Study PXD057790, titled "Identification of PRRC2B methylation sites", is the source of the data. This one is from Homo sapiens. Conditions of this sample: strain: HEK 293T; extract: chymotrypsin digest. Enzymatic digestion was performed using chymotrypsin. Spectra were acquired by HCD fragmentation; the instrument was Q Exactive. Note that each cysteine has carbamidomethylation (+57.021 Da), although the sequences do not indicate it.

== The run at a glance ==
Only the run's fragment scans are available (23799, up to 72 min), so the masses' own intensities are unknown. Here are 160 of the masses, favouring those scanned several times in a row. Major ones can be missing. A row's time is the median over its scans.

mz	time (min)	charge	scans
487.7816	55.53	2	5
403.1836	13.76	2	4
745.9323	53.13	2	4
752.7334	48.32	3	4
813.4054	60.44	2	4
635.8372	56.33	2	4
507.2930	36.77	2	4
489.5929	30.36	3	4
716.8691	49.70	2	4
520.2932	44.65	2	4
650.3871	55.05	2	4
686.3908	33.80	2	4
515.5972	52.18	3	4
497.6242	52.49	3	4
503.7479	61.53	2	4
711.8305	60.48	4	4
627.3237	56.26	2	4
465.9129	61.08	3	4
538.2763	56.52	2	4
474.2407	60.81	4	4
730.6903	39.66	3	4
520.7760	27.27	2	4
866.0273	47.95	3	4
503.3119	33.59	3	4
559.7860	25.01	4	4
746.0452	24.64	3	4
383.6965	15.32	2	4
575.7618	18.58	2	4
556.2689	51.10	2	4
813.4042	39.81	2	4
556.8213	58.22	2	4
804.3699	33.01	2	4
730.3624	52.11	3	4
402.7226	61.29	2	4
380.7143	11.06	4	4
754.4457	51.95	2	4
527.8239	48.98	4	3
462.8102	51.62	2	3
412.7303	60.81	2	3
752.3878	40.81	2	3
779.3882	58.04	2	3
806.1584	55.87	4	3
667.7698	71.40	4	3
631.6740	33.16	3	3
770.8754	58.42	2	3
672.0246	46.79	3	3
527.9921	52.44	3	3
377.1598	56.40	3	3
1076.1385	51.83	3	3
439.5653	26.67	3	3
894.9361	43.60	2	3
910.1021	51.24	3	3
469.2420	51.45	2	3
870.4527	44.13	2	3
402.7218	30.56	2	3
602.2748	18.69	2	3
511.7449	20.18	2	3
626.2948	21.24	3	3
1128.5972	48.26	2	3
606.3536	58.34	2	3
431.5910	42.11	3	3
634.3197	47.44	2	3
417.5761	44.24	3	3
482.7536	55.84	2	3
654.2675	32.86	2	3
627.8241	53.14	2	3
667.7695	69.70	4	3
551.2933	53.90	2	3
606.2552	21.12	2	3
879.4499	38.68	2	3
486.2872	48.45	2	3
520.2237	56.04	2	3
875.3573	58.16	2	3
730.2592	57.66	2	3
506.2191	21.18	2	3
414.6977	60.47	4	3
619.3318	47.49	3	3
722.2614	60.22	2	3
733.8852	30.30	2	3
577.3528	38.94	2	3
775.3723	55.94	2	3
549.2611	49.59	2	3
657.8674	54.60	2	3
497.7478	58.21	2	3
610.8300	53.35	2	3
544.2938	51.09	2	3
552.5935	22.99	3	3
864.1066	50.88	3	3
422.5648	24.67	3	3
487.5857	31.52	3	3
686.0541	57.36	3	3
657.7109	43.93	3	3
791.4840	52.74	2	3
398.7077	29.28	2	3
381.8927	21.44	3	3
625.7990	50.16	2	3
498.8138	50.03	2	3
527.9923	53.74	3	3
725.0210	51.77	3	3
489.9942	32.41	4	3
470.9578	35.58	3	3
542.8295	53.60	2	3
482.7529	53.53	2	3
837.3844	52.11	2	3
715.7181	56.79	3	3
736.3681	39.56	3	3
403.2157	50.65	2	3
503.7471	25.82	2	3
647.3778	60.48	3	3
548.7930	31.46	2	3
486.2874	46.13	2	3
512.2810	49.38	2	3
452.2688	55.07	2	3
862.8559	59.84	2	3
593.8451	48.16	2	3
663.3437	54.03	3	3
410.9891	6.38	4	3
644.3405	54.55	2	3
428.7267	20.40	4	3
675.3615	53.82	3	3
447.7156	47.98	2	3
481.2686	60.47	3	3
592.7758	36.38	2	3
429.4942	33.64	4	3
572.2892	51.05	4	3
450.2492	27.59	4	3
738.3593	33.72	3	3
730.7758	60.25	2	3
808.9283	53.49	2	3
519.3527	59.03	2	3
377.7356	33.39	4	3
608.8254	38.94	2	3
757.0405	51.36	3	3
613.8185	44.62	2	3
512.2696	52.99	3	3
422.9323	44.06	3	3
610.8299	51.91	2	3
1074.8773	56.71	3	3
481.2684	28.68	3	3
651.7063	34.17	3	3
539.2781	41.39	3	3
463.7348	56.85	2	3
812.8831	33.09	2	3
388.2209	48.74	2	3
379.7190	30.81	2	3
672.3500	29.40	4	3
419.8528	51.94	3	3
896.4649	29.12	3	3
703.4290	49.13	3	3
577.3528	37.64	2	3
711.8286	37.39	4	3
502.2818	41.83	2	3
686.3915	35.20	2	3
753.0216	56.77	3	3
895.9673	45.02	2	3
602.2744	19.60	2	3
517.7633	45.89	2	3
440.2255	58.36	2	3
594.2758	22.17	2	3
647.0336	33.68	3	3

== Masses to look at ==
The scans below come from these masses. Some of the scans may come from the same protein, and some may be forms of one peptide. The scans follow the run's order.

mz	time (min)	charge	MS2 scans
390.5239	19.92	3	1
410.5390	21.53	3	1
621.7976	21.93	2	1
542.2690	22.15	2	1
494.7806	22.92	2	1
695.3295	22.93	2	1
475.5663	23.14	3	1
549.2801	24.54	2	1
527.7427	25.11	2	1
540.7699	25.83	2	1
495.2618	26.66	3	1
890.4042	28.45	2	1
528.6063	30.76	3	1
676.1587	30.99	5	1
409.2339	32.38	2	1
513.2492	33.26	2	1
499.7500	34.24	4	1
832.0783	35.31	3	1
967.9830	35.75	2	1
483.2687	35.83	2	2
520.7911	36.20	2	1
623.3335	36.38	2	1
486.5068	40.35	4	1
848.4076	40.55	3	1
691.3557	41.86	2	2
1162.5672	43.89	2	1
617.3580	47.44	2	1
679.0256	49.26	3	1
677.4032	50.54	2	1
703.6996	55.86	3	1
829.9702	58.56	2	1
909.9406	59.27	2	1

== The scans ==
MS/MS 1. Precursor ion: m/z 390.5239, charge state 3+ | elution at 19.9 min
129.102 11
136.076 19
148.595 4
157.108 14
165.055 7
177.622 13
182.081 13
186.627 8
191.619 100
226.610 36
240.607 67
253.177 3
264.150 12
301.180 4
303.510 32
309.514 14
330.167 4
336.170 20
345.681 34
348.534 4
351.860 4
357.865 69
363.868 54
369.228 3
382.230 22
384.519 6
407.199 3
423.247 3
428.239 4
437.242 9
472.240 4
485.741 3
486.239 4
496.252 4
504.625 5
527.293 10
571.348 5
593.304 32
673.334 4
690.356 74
Match: RRS[Phospho]PPRASY (confidence 0.99)
Fragment matches: 136.076 = imm. Y, 148.595 = b2-NH3^2, 157.108 = b2^2, 182.081 = y1, 191.619 = b3-H3PO4^2, 240.607 = b3^2, 345.681 = y6^2, 357.865 = precursor-H3PO4^3, 382.230 = b3-H3PO4, 384.519 = precursor-H2O^3, 407.199 = b6-NH3^2, 485.741 = b8-H2O^2, 496.252 = y4, 593.304 = y5, 673.334 = y6-NH3, 690.356 = y6

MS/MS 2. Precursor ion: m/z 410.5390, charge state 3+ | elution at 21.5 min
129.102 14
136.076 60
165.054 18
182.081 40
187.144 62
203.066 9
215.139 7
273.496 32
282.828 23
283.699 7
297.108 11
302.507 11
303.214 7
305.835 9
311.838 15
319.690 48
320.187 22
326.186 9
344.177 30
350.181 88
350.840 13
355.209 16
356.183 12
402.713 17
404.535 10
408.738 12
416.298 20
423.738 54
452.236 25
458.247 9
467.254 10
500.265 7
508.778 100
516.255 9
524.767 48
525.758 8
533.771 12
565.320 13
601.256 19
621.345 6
Match: RRLPDAHSDY (confidence 0.99)
Fragment matches: 136.076 = imm. Y, 182.081 = y1, 297.108 = y2, 319.690 = b5^2, 355.209 = b6^2, 404.535 = precursor-H2O^3, 423.738 = b7^2, 458.247 = b8-H2O^2, 467.254 = b8^2, 516.255 = b9-NH3^2, 524.767 = b9^2, 621.345 = b5-NH3

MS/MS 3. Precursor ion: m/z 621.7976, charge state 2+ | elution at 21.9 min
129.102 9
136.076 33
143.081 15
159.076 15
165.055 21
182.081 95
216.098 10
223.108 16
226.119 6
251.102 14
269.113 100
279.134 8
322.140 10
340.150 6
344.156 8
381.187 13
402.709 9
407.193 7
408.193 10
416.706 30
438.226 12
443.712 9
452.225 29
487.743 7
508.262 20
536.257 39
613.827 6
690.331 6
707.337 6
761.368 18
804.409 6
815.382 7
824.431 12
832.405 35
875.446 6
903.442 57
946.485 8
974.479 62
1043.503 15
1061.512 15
Match: AAQQHPQAAASY (confidence 0.99)
Fragment matches: 136.076 = imm. Y, 143.081 = b2, 159.076 = internal AS, 182.081 = y1, 226.119 = internal PQ, 251.102 = y2-H2O, 269.113 = y2, 322.140 = y3-H2O, 340.150 = y3, 381.187 = b7^2, 408.193 = b8-NH3^2, 416.706 = b8^2, 443.712 = b9-NH3^2, 452.225 = b9^2, 487.743 = b10^2, 508.262 = a5, 536.257 = b5, 707.337 = y7, 761.368 = b7, 804.409 = a8, 815.382 = b8-NH3, 832.405 = b8, 875.446 = a9, 903.442 = b9, 946.485 = a10, 974.479 = b10, 1043.503 = b11-H2O, 1061.512 = b11

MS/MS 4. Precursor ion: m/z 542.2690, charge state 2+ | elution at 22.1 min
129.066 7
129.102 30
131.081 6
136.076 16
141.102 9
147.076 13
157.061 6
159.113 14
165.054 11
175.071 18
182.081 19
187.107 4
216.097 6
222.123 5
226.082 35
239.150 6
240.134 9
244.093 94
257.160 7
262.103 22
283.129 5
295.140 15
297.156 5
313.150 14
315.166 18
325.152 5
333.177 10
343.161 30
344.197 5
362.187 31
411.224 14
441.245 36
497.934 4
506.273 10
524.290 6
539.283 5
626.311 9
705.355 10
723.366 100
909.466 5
Match: SSSVPSQKTY (confidence 0.99)
Fragment matches: 136.076 = imm. Y, 147.076 = a2, 157.061 = b2-H2O, 159.113 = internal SV-CO, 175.071 = b2, 182.081 = y1, 187.107 = internal SV, 216.097 = internal SQ, 244.093 = b3-H2O, 257.160 = internal QK, 262.103 = b3, 283.129 = y2, 295.140 = internal PSQ-H2O, 313.150 = internal PSQ, 343.161 = b4-H2O, 362.187 = y6^2, 411.224 = y3, 441.245 = internal PSQK, 539.283 = y4, 626.311 = y5, 705.355 = y6-H2O, 723.366 = y6, 909.466 = y8

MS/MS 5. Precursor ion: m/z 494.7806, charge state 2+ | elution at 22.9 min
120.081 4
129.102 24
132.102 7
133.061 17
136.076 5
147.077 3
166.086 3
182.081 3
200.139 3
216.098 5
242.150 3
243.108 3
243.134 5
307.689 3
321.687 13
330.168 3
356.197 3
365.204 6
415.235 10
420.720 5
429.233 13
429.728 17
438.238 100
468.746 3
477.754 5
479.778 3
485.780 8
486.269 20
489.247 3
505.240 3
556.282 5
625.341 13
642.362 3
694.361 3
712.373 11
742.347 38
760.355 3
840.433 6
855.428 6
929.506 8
Match: RRLSESQL (confidence 0.80) or something else (confidence 0.20)
Fragment matches: 132.102 = y1, 242.150 = y2-H2O, 243.134 = y2-NH3, 321.687 = b5^2, 330.168 = y3-NH3, 356.197 = b6-H2O^2, 365.204 = b6^2, 420.720 = b7-NH3^2, 429.233 = b7^2, 485.780 = precursor-H2O^2, 486.269 = precursor-NH3^2, 625.341 = b5-NH3, 642.362 = b5, 712.373 = b6-NH3, 840.433 = b7-NH3

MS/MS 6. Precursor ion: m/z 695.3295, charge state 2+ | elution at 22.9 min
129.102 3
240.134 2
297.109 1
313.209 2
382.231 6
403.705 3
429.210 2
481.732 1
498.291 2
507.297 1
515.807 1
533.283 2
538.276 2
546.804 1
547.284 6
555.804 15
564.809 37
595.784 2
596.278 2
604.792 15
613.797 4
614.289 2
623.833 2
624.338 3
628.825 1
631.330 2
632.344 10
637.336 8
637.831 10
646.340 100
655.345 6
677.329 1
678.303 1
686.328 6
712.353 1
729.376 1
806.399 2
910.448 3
Match: RRS[Phospho]PTKSSLDY (confidence 0.98)
Fragment matches: 297.109 = y2, 313.209 = b2, 382.231 = b3-H3PO4, 403.705 = b6^2, 481.732 = b8-H2O^2, 498.291 = b9-H3PO4^2, 538.276 = b9-H2O^2, 547.284 = b9^2, 555.804 = b10-H3PO4^2, 595.784 = b10-H2O^2, 596.278 = b10-NH3^2, 604.792 = b10^2, 646.340 = precursor-H3PO4^2, 678.303 = b5, 686.328 = precursor-H2O^2, 712.353 = y6, 806.399 = b6, 910.448 = y8

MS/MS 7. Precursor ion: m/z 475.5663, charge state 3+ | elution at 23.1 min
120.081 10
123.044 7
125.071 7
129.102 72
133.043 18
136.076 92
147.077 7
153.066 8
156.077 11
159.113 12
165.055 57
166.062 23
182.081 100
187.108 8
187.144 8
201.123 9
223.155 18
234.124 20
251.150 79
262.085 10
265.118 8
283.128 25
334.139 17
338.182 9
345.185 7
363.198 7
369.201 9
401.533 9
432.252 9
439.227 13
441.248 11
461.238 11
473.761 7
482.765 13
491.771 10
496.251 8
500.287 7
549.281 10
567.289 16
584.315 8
Match: LHSGTAKSVTCTY (confidence 0.99)
Fragment matches: 133.043 = imm. C(cam), 136.076 = imm. Y, 159.113 = internal SV-CO, 182.081 = y1, 187.108 = internal SV, 201.123 = internal VT, 223.155 = a2, 251.150 = b2, 262.085 = internal TC, 265.118 = y2-H2O, 283.128 = y2, 338.182 = b3, 441.248 = b9^2, 482.765 = b10-H2O^2, 491.771 = b10^2, 496.251 = b5, 549.281 = b6-H2O, 567.289 = b6

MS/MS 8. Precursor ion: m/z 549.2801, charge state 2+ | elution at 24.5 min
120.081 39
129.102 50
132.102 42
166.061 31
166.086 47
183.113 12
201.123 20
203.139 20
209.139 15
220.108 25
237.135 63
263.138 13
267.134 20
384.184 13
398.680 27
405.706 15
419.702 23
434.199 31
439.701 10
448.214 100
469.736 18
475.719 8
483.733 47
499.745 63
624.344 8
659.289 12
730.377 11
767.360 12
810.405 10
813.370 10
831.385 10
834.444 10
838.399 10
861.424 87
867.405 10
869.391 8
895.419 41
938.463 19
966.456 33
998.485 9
Match: VHMRENAGAL (confidence 0.99)
Fragment matches: 132.102 = y1, 203.139 = y2, 209.139 = a2, 237.135 = b2, 384.184 = b6^2, 419.702 = b7^2, 439.701 = b8-NH3^2, 448.214 = b8^2, 483.733 = b9^2, 499.745 = y9^2, 730.377 = y7, 767.360 = b6, 810.405 = a7, 838.399 = b7, 861.424 = y8, 895.419 = b8, 938.463 = a9, 966.456 = b9, 998.485 = y9

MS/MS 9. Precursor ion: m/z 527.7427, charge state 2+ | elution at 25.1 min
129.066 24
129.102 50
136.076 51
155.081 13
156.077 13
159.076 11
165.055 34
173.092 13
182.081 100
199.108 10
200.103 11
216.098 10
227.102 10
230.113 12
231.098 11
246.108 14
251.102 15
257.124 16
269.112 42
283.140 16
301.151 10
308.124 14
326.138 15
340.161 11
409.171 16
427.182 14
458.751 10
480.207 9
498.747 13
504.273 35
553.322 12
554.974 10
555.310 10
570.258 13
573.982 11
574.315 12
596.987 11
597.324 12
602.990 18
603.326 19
Match: GAQSAAAATGSY (confidence 0.99)
Fragment matches: 129.066 = b2, 136.076 = imm. Y, 155.081 = internal AT-H2O, 159.076 = internal SA, 173.092 = internal AT, 182.081 = y1, 200.103 = internal AQ, 216.098 = internal QS, 230.113 = internal SAA, 246.108 = internal TGS, 251.102 = y2-H2O, 257.124 = b3, 269.112 = y2, 301.151 = internal SAAA, 308.124 = y3-H2O, 326.138 = y3, 409.171 = y4-H2O, 427.182 = y4, 480.207 = y5-H2O

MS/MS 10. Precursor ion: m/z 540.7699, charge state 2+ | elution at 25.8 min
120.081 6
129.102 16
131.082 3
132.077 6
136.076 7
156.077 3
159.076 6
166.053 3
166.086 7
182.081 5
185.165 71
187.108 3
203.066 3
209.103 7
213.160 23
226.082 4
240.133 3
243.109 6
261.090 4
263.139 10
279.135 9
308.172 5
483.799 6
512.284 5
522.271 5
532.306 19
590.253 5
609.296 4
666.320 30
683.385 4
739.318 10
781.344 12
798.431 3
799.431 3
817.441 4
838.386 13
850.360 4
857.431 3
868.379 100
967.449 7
Match: LVSDGSSRPY (confidence 0.99)
Fragment matches: 136.076 = imm. Y, 182.081 = y1, 185.165 = a2, 187.108 = internal VS, 203.066 = internal SD, 213.160 = b2, 279.135 = y2, 522.271 = y4, 609.296 = y5, 666.320 = y6, 781.344 = y7, 850.360 = y8-H2O, 868.379 = y8, 967.449 = y9

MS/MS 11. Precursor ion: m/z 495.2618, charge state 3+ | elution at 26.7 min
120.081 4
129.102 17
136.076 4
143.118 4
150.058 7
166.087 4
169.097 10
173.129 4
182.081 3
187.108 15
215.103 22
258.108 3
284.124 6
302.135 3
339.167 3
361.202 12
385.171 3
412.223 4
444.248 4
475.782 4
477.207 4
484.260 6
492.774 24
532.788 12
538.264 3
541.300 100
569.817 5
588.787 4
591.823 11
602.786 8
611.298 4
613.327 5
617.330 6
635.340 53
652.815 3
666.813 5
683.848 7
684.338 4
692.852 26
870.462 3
Match: VDSTPPPGTRVRAM (confidence 0.99)
Fragment matches: 150.058 = y1, 187.108 = a2, 215.103 = b2, 284.124 = b3-H2O, 302.135 = b3, 385.171 = b4-H2O, 444.248 = y8^2, 484.260 = y9-NH3^2, 492.774 = y9^2, 532.788 = y10-NH3^2, 541.300 = y10^2, 591.823 = y11^2, 635.340 = y12^2, 683.848 = y13-H2O^2, 684.338 = y13-NH3^2, 692.852 = y13^2, 870.462 = y8-NH3

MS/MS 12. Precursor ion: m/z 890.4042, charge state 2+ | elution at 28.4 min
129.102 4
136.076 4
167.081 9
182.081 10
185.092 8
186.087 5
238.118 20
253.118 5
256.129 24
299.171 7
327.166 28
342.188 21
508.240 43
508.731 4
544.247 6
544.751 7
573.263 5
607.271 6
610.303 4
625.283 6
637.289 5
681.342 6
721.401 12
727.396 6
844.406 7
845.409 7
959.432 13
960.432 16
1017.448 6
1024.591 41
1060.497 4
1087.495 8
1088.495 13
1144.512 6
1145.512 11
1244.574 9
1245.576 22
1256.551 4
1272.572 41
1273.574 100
Match: RGQPGNAYDGAGQPSAAY (confidence 0.99)
Fragment matches: 136.076 = imm. Y, 182.081 = y1, 186.087 = internal GAG, 238.118 = internal PSA-H2O, 253.118 = y2, 256.129 = internal PSA, 327.166 = internal PSAA, 342.188 = b3, 508.240 = y5, 508.731 = b10^2, 544.247 = b11^2, 544.751 = b11^2 13C, 610.303 = b6, 681.342 = b7, 844.406 = b8, 959.432 = b9, 1087.495 = b11, 1144.512 = b12, 1244.574 = a13, 1272.572 = b13

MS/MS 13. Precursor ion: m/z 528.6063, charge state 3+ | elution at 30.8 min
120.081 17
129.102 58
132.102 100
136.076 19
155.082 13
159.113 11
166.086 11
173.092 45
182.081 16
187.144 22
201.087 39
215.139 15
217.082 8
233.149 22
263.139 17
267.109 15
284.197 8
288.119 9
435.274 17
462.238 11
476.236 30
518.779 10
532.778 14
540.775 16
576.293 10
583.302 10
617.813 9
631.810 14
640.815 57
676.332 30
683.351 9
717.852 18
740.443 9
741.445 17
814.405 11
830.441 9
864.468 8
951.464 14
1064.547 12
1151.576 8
Match: AESGNKVQHITDATL (confidence 0.99)
Fragment matches: 132.102 = y1, 173.092 = a2, 201.087 = b2, 215.139 = y2-H2O, 217.082 = internal ES, 233.149 = y2, 288.119 = b3, 476.236 = b9^2, 532.778 = b10^2, 583.302 = b11^2, 631.810 = b12-H2O^2, 640.815 = b12^2, 676.332 = b13^2, 717.852 = b14-H2O^2, 814.405 = b8, 951.464 = b9, 1064.547 = b10

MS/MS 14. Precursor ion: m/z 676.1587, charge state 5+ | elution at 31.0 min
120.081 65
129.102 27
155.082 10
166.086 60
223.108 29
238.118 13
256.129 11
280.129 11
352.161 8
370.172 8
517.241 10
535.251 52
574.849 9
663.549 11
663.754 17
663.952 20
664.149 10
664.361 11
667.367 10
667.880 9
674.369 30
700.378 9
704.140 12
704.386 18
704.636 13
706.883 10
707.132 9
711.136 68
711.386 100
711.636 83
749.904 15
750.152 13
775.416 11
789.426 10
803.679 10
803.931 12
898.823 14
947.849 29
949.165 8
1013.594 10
Match: STKGQKKGPGLAVQSGDKTKKPGAGDTAFPGTGGF as its M+1 isotope (confidence 0.60) or something else (confidence 0.40)
Fragment matches: 120.081 = imm. F, 166.086 = y1, 223.108 = y2, 238.118 = internal PGT-H2O, 256.129 = internal PGT, 280.129 = y3, 370.172 = internal PGTGG, 517.241 = y6-H2O, 535.251 = y6, 898.823 = b28^3, 947.849 = b29^3

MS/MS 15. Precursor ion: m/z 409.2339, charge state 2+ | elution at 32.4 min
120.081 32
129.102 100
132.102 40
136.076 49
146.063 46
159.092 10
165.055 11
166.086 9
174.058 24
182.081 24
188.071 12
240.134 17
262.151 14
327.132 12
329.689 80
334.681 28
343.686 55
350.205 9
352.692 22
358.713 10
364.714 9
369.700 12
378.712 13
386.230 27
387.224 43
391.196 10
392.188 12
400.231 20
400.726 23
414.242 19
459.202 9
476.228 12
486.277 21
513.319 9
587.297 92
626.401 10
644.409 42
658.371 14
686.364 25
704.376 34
Match: no peptide assigned

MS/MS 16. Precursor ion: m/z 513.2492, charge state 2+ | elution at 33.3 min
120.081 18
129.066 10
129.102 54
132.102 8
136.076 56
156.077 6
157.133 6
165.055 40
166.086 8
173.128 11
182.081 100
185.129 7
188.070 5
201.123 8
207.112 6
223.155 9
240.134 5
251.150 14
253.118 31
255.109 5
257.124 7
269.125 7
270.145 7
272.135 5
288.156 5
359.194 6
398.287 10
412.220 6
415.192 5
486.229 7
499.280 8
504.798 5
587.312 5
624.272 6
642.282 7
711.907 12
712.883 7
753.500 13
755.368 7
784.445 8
Match: GAQSAASSLAY (confidence 0.99)
Fragment matches: 129.066 = b2, 136.076 = imm. Y, 157.133 = internal LA-CO, 173.128 = internal SL-CO, 182.081 = y1, 185.129 = internal LA, 201.123 = internal SL, 253.118 = y2, 257.124 = b3, 270.145 = internal SSL-H2O, 288.156 = internal SSL, 359.194 = internal ASSL, 415.192 = b5, 486.229 = b6, 642.282 = b8-H2O, 755.368 = b9-H2O

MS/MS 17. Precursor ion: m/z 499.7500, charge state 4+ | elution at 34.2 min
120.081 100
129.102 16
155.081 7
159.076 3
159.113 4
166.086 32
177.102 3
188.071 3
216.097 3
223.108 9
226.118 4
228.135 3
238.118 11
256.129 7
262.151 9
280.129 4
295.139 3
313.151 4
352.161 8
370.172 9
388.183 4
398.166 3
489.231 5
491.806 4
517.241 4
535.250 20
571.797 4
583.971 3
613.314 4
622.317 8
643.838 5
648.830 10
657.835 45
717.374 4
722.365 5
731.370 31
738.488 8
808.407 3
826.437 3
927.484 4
Match: SGDKTKKPGAGDTAFPGTGGF (confidence 0.99)
Fragment matches: 120.081 = imm. F, 155.081 = internal PG, 159.076 = internal GT, 166.086 = y1, 216.097 = internal GTG, 223.108 = y2, 226.118 = internal PGA, 238.118 = internal PGT-H2O, 256.129 = internal PGT, 280.129 = y3, 313.151 = internal PGTG, 370.172 = b4-H2O, 388.183 = b4, 398.166 = internal PGAGD, 489.231 = b5, 517.241 = y6-H2O, 535.250 = y6, 571.797 = b12^2, 613.314 = b13-H2O^2, 622.317 = b13^2, 648.830 = b14-H2O^2, 657.835 = b14^2, 722.365 = b15-H2O^2, 731.370 = b15^2, 808.407 = b17^2

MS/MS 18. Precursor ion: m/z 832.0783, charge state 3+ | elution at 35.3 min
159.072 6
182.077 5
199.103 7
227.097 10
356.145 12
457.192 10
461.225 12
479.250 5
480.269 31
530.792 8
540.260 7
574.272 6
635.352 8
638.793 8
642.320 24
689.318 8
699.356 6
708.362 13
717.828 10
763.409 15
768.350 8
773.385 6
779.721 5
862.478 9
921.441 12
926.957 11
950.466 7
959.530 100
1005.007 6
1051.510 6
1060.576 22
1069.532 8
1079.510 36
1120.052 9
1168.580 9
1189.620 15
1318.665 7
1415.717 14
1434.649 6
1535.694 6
Match: TGPTERPPNEPEETPVQRPSLY (confidence 0.99)
Fragment matches: 356.145 = internal EPE, 457.192 = internal PEET, 479.250 = y4, 480.269 = y8^2, 530.792 = y9^2, 540.260 = b10^2, 635.352 = y5, 642.320 = b6, 699.356 = y12-H2O^2, 708.362 = y12^2, 717.828 = b13^2, 763.409 = y6, 768.350 = b14^2, 862.478 = y7, 921.441 = b17-H2O^2, 926.957 = y16^2, 950.466 = b9, 959.530 = y8, 1005.007 = y17^2, 1051.510 = a10, 1060.576 = y9, 1069.532 = y18^2, 1079.510 = b10, 1120.052 = y19^2, 1168.580 = y20^2, 1189.620 = y10, 1318.665 = y11, 1415.717 = y12, 1434.649 = b13, 1535.694 = b14

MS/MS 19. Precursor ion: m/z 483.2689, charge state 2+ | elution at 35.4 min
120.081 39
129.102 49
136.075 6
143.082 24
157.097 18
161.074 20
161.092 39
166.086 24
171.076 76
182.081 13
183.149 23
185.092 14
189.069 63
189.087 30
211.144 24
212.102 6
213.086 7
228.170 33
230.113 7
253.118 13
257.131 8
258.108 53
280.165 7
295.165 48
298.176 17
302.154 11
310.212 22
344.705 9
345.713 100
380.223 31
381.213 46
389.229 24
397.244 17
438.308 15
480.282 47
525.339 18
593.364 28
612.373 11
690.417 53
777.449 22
Match: STSPIVKSF (confidence 0.99)
Fragment matches: 120.081 = imm. F, 157.097 = internal SP-CO, 161.092 = a2, 166.086 = y1, 171.076 = b2-H2O, 183.149 = internal PI-CO, 185.092 = internal SP, 189.087 = b2, 211.144 = internal PI, 228.170 = internal VK, 253.118 = y2, 258.108 = b3-H2O, 280.165 = internal SPI-H2O, 298.176 = internal SPI, 310.212 = internal PIV, 345.713 = y6^2, 380.223 = y7-H2O^2, 381.213 = y3, 389.229 = y7^2, 397.244 = internal SPIV, 438.308 = internal PIVK, 480.282 = y4, 525.339 = internal PIVKS, 593.364 = y5, 690.417 = y6, 777.449 = y7

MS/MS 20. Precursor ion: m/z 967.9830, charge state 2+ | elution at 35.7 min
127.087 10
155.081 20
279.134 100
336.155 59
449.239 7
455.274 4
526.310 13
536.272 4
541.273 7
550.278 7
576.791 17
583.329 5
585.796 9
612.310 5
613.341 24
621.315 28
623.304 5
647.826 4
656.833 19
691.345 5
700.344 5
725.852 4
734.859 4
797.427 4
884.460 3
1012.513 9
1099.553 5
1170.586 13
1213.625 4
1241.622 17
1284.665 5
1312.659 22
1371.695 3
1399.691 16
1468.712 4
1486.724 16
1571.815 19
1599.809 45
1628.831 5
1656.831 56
Match: RGQLASPSSQSAAASSLGPY (confidence 0.99)
Fragment matches: 127.087 = internal GP-CO, 155.081 = internal GP, 279.134 = y2, 336.155 = y3, 449.239 = y4, 455.274 = b4, 526.310 = b5, 536.272 = y5, 541.273 = b11-H2O^2, 550.278 = b11^2, 576.791 = b12-H2O^2, 585.796 = b12^2, 612.310 = b13-H2O^2, 613.341 = b6, 621.315 = b13^2, 623.304 = y6, 647.826 = b14-H2O^2, 656.833 = b14^2, 691.345 = b15-H2O^2, 700.344 = b15^2, 734.859 = b16-H2O^2, 797.427 = b8, 884.460 = b9, 1012.513 = b10, 1099.553 = b11, 1170.586 = b12, 1213.625 = a13, 1241.622 = b13, 1284.665 = a14, 1312.659 = b14, 1371.695 = a15, 1399.691 = b15, 1468.712 = b16-H2O, 1486.724 = b16, 1571.815 = a17, 1599.809 = b17, 1628.831 = a18, 1656.831 = b18

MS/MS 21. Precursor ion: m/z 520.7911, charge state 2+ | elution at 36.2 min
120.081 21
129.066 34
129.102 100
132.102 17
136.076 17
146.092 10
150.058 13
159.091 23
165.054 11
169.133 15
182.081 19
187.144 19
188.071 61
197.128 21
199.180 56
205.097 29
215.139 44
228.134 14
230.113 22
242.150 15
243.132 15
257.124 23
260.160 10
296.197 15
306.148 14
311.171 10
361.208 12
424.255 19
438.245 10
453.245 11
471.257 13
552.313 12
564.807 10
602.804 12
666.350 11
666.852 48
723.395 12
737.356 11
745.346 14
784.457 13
Match: GAQPVVQTQL (confidence 0.99)
Fragment matches: 129.066 = b2, 132.102 = y1, 242.150 = y2-H2O, 243.132 = y2-NH3, 257.124 = b3, 260.160 = y2, 361.208 = y3, 453.245 = b5, 471.257 = y4-H2O, 552.313 = b6, 784.457 = y7

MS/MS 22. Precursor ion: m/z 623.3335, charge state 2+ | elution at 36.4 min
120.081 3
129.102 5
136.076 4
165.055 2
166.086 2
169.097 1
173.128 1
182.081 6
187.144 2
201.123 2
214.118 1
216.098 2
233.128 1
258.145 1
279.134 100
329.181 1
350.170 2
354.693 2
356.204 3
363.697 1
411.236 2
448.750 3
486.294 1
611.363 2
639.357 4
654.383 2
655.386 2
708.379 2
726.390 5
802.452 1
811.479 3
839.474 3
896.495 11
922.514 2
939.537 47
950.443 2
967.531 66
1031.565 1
Match: RAQPSVSLGAPY (confidence 0.99)
Fragment matches: 136.076 = imm. Y, 169.097 = internal AP, 173.128 = internal SL-CO, 182.081 = y1, 201.123 = internal SL, 258.145 = internal SLG, 279.134 = y2, 329.181 = internal SLGA, 350.170 = y3, 354.693 = b7-H2O^2, 356.204 = b3, 363.697 = b7^2, 411.236 = b8-H2O^2, 448.750 = b9^2, 611.363 = a6, 639.357 = b6, 708.379 = b7-H2O, 726.390 = b7, 811.479 = a8, 839.474 = b8, 896.495 = b9, 939.537 = a10, 967.531 = b10

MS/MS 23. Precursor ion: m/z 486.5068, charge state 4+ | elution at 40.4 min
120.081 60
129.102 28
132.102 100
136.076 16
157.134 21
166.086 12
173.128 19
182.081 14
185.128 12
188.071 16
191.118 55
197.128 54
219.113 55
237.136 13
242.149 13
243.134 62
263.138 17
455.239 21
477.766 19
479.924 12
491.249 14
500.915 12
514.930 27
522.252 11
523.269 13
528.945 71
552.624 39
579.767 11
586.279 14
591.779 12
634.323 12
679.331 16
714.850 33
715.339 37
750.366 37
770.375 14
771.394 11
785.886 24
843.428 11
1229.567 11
Match: AFVHMEKEADAKAAIAQL (confidence 0.99)
Fragment matches: 120.081 = imm. F, 132.102 = y1, 157.134 = internal AI-CO, 185.128 = internal AI, 191.118 = a2, 219.113 = b2, 237.136 = internal VH, 242.149 = y2-H2O, 243.134 = y2-NH3, 455.239 = b4, 477.766 = y10-NH3^2, 522.252 = b9^2, 579.767 = b10^2, 586.279 = b5, 679.331 = b12^2, 714.850 = b13^2, 750.366 = b14^2, 1229.567 = b11

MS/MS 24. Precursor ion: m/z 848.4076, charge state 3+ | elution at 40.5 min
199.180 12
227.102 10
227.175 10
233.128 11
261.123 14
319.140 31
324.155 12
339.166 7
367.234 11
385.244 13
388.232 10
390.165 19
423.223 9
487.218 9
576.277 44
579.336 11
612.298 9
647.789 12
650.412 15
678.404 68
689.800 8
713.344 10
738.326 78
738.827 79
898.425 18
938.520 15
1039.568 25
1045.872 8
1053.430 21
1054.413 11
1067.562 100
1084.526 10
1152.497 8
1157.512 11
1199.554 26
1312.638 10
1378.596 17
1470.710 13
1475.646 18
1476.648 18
Match: RHSVVVPYEPPEVGSDCTTIHY as its M+1 isotope (confidence 0.90)
Fragment matches: 227.102 = internal EP, 233.128 = internal PY-CO, 261.123 = internal PY, 319.140 = y2, 324.155 = internal EPP, 385.244 = internal SVVV, 388.232 = b7^2, 390.165 = internal PYE, 423.223 = internal PPEV, 487.218 = internal PYEP, 579.336 = b5, 650.412 = a6, 678.404 = b6, 689.800 = y12^2, 738.326 = y13^2, 738.827 = y13^2 13C, 938.520 = b8, 1039.568 = a9, 1053.430 = y9, 1067.562 = b9, 1152.497 = y10, 1378.596 = y12, 1475.646 = y13, 1476.648 = y13 13C

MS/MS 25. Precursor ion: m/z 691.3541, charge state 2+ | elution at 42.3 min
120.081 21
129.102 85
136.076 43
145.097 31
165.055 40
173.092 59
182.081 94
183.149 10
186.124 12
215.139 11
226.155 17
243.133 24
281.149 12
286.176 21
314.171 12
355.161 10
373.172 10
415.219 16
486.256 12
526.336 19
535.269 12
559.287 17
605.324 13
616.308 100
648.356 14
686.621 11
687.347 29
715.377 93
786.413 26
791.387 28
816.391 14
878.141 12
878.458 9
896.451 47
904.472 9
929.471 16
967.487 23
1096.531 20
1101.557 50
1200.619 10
Match: TAIEAPKGEFGVY (confidence 0.99)
Fragment matches: 120.081 = imm. F, 136.076 = imm. Y, 145.097 = a2, 173.092 = b2, 182.081 = y1, 186.124 = internal KG, 215.139 = internal IE-CO, 226.155 = internal PK, 243.133 = internal IE, 281.149 = y2, 286.176 = b3, 314.171 = internal AIE, 415.219 = b4, 486.256 = b5, 559.287 = internal PKGEF, 616.308 = internal PKGEFG, 896.451 = y8, 967.487 = y9, 1096.531 = y10, 1101.557 = b11, 1200.619 = b12

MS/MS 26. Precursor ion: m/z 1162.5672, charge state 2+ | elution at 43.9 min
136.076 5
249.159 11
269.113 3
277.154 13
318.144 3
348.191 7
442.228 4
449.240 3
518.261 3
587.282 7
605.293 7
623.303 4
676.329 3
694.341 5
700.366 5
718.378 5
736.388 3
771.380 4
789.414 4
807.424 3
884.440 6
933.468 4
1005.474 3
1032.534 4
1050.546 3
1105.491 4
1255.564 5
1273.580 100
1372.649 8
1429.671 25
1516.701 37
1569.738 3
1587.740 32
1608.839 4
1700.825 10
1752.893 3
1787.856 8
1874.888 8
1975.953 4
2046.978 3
Match: GAPYRGQLASPSSQSAAASSLGPY as its M+1 isotope (confidence 0.60) or something else (confidence 0.40)
Fragment matches: 136.076 = imm. Y, 318.144 = y3-H2O, 449.240 = y4, 518.261 = y5-H2O, 605.293 = y6-H2O, 623.303 = y6, 676.329 = y7-H2O, 694.341 = y7, 771.380 = b16-NH3^2, 1700.825 = b18, 1787.856 = b19, 1874.888 = b20

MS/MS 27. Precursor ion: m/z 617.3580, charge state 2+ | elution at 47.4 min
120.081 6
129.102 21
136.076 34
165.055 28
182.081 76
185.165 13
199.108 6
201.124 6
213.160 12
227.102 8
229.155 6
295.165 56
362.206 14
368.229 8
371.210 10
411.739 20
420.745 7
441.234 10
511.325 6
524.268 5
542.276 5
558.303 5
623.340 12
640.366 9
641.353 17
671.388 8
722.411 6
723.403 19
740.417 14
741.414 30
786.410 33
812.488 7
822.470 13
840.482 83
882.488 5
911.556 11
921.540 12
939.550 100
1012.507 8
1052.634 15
Match: KAPTIETVVLY (confidence 0.99)
Fragment matches: 136.076 = imm. Y, 182.081 = y1, 185.165 = internal VL-CO, 199.108 = internal PT, 201.124 = internal TV, 213.160 = internal VL, 295.165 = y2, 362.206 = b7-H2O^2, 371.210 = b7^2, 411.739 = b8-H2O^2, 420.745 = b8^2, 441.234 = internal PTIE, 511.325 = b5, 623.340 = b6-NH3, 640.366 = b6, 641.353 = internal PTIETV, 741.414 = b7, 812.488 = a8, 822.470 = b8-H2O, 840.482 = b8, 911.556 = a9, 921.540 = b9-H2O, 939.550 = b9, 1052.634 = b10

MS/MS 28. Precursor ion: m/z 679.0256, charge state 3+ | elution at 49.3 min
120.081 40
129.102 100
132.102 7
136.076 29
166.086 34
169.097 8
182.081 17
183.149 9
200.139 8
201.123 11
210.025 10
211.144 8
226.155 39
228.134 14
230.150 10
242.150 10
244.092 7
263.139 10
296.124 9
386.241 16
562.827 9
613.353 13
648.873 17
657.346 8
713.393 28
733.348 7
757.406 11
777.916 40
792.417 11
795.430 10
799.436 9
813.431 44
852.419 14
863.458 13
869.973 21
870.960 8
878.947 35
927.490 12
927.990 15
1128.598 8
Match: RNRTIDIGVVTAEEALNY as its M+1 isotope (confidence 0.90)
Fragment matches: 136.076 = imm. Y, 182.081 = y1, 296.124 = y2, 562.827 = b10^2, 613.353 = b11^2, 648.873 = b12^2, 713.393 = b13^2, 777.916 = b14^2, 813.431 = b15^2, 869.973 = b16^2

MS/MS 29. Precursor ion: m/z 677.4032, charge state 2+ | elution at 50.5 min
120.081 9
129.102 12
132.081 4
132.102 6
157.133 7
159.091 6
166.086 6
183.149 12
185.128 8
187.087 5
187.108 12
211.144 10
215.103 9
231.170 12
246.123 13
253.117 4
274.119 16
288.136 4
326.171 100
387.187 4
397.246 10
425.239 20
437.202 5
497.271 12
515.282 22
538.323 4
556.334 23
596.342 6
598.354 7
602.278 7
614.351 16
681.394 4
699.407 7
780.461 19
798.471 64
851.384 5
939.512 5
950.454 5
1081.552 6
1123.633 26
Match: AIVKGETVPLDVL (confidence 0.99)
Fragment matches: 132.102 = y1, 157.133 = a2, 185.128 = b2, 231.170 = y2, 326.171 = internal PLD, 387.187 = internal GETV, 425.239 = internal VPLD, 538.323 = y5-H2O, 556.334 = y5, 598.354 = b6, 681.394 = b7-H2O, 699.407 = b7, 780.461 = b8-H2O, 798.471 = b8, 1123.633 = b11

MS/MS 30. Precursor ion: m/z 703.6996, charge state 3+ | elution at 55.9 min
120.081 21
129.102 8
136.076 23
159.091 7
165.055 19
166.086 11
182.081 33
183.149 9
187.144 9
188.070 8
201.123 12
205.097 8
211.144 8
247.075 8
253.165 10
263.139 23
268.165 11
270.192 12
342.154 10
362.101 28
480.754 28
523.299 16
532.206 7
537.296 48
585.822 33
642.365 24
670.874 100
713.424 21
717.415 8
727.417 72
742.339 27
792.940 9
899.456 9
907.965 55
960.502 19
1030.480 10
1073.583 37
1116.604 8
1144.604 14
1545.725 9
Match: IRPGGVHQDLPLGLMDDIY (confidence 0.99)
Fragment matches: 136.076 = imm. Y, 182.081 = y1, 183.149 = internal LP-CO, 211.144 = internal LP, 247.075 = internal MD, 253.165 = b2-NH3, 268.165 = internal PLG, 270.192 = b2, 362.101 = internal MDD, 480.754 = b9^2, 537.296 = b10^2, 585.822 = b11^2, 642.365 = b12^2, 670.874 = b13^2, 717.415 = b7, 727.417 = b14^2, 792.940 = b15^2, 899.456 = b17-NH3^2, 907.965 = b17^2, 960.502 = b9, 1073.583 = b10

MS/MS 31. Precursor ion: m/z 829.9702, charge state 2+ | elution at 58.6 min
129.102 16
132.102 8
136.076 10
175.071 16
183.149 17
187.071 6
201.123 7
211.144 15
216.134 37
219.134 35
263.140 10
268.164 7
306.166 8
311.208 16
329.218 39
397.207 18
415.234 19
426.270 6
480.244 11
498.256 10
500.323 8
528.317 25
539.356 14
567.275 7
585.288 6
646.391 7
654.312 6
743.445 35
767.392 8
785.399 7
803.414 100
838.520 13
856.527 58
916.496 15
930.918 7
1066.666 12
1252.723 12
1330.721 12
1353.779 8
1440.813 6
Match: SKIPIGFIPLGETSSL (confidence 0.99)
Fragment matches: 132.102 = y1, 175.071 = internal SS, 183.149 = internal IP-CO, 187.071 = internal GE, 201.123 = y2-H2O, 211.144 = internal IP, 216.134 = b2, 219.134 = y2, 268.164 = internal PIG, 306.166 = y3, 311.208 = b3-H2O, 329.218 = b3, 397.207 = internal PLGE, 415.234 = internal PIGF, 426.270 = b4, 498.256 = internal PLGET, 528.317 = internal PIGFI, 539.356 = b5, 585.288 = internal PLGETS, 743.445 = b7, 785.399 = y8-H2O, 803.414 = y8, 838.520 = b8-H2O, 856.527 = b8, 916.496 = y9, 1066.666 = b10, 1252.723 = b12, 1330.721 = y13, 1353.779 = b13, 1440.813 = b14

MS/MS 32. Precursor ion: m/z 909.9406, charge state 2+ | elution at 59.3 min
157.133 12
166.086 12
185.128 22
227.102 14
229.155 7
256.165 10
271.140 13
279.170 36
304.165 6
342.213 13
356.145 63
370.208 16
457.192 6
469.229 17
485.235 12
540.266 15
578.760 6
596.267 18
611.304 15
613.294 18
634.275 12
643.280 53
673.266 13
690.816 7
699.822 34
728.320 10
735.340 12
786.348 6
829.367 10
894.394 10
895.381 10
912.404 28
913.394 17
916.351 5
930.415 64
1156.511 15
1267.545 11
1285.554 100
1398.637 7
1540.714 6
Match: VGNVDGADTTPEELAALF (confidence 0.99)
Fragment matches: 157.133 = internal LA-CO, 166.086 = y1, 185.128 = internal LA, 227.102 = internal PE, 256.165 = internal LAA, 271.140 = b3, 279.170 = y2, 342.213 = a4, 356.145 = internal PEE, 370.208 = b4, 457.192 = internal TPEE, 469.229 = internal PEEL, 485.235 = b5, 540.266 = internal PEELA, 596.267 = b7-NH3, 611.304 = internal PEELAA, 613.294 = b7, 728.320 = b8, 829.367 = b9, 912.404 = b10-H2O, 913.394 = b10-NH3, 930.415 = b10, 1156.511 = b12, 1267.545 = b13-H2O, 1285.554 = b13, 1398.637 = b14, 1540.714 = b16

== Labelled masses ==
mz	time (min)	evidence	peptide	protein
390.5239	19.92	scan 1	RRS[Phospho]PPRASY	RBM14
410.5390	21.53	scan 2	RRLPDAHSDY	RBM14
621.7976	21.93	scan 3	AAQQHPQAAASY	RBM14
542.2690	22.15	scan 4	SSSVPSQKTY	TP53
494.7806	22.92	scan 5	RRLSESQL (uncertain)	RBM14, if the peptide is right
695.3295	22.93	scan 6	RRS[Phospho]PTKSSLDY	RBM14
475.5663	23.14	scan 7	LHSGTAKSVTCTY	TP53
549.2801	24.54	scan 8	VHMRENAGAL	RBM14
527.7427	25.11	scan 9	GAQSAAAATGSY	RBM14
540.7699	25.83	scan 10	LVSDGSSRPY	NDUFS2
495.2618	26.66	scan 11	VDSTPPPGTRVRAM	TP53
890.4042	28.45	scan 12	RGQPGNAYDGAGQPSAAY	RBM14
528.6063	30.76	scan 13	AESGNKVQHITDATL	AGK
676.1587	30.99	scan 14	STKGQKKGPGLAVQSGDKTKKPGAGDTAFPGTGGF as its M+1 isotope (uncertain)	RBM14, if the peptide is right
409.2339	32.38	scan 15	no label	-
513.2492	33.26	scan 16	GAQSAASSLAY	RBM14
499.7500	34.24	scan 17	SGDKTKKPGAGDTAFPGTGGF	RBM14
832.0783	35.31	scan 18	TGPTERPPNEPEETPVQRPSLY	AGK
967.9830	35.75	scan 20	RGQLASPSSQSAAASSLGPY	RBM14
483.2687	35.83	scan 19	STSPIVKSF	-
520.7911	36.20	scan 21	GAQPVVQTQL	RBM14
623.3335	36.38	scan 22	RAQPSVSLGAPY	RBM14
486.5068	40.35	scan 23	AFVHMEKEADAKAAIAQL	RBM14
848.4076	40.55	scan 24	RHSVVVPYEPPEVGSDCTTIHY as its M+1 isotope	TP53
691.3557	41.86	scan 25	TAIEAPKGEFGVY	NDUFS2
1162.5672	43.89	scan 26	GAPYRGQLASPSSQSAAASSLGPY as its M+1 isotope (uncertain)	RBM14, if the peptide is right
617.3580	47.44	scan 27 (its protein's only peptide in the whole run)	KAPTIETVVLY	MRPL32 (rests on one peptide)
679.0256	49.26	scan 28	RNRTIDIGVVTAEEALNY as its M+1 isotope	NDUFS2
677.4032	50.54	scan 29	AIVKGETVPLDVL	AGK
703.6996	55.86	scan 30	IRPGGVHQDLPLGLMDDIY	NDUFS2
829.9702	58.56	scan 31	SKIPIGFIPLGETSSL	AGK
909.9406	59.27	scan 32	VGNVDGADTTPEELAALF	RBM14

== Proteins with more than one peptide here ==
- Scans 1, 2, 3, 6, 8, 9, 12, 16, 17, 20, 21, 22, 23 and 32: 14 peptides of RNA-binding protein 14 (RBM14, Q96PK6). These scans cover residues 5-22, 40-49, 115-132, 161-181, 218-226, 274-305, 385-395, 462-471, 487-498, 529-558 and 625-645 of its 669 residues. Scans 5, 14 and 26 may belong here too.
- Scans 4, 7, 11 and 24: 4 peptides of Cellular tumor antigen p53 (TP53, P04637). These scans cover residues 94-103, 114-126, 147-160 and 213-234 of its 393 residues.
- Scans 10, 25, 28 and 30: 4 peptides of NADH dehydrogenase [ubiquinone] iron-sulfur protein 2, mitochondrial (NDUFS2, O75306). These scans cover residues 227-245, 269-286 and 398-420 of its 463 residues.
- Scans 13, 18, 29 and 31: 4 peptides of Acylglycerol kinase, mitochondrial (AGK, Q53H12). These scans cover residues 145-160, 166-193 and 255-276 of its 422 residues.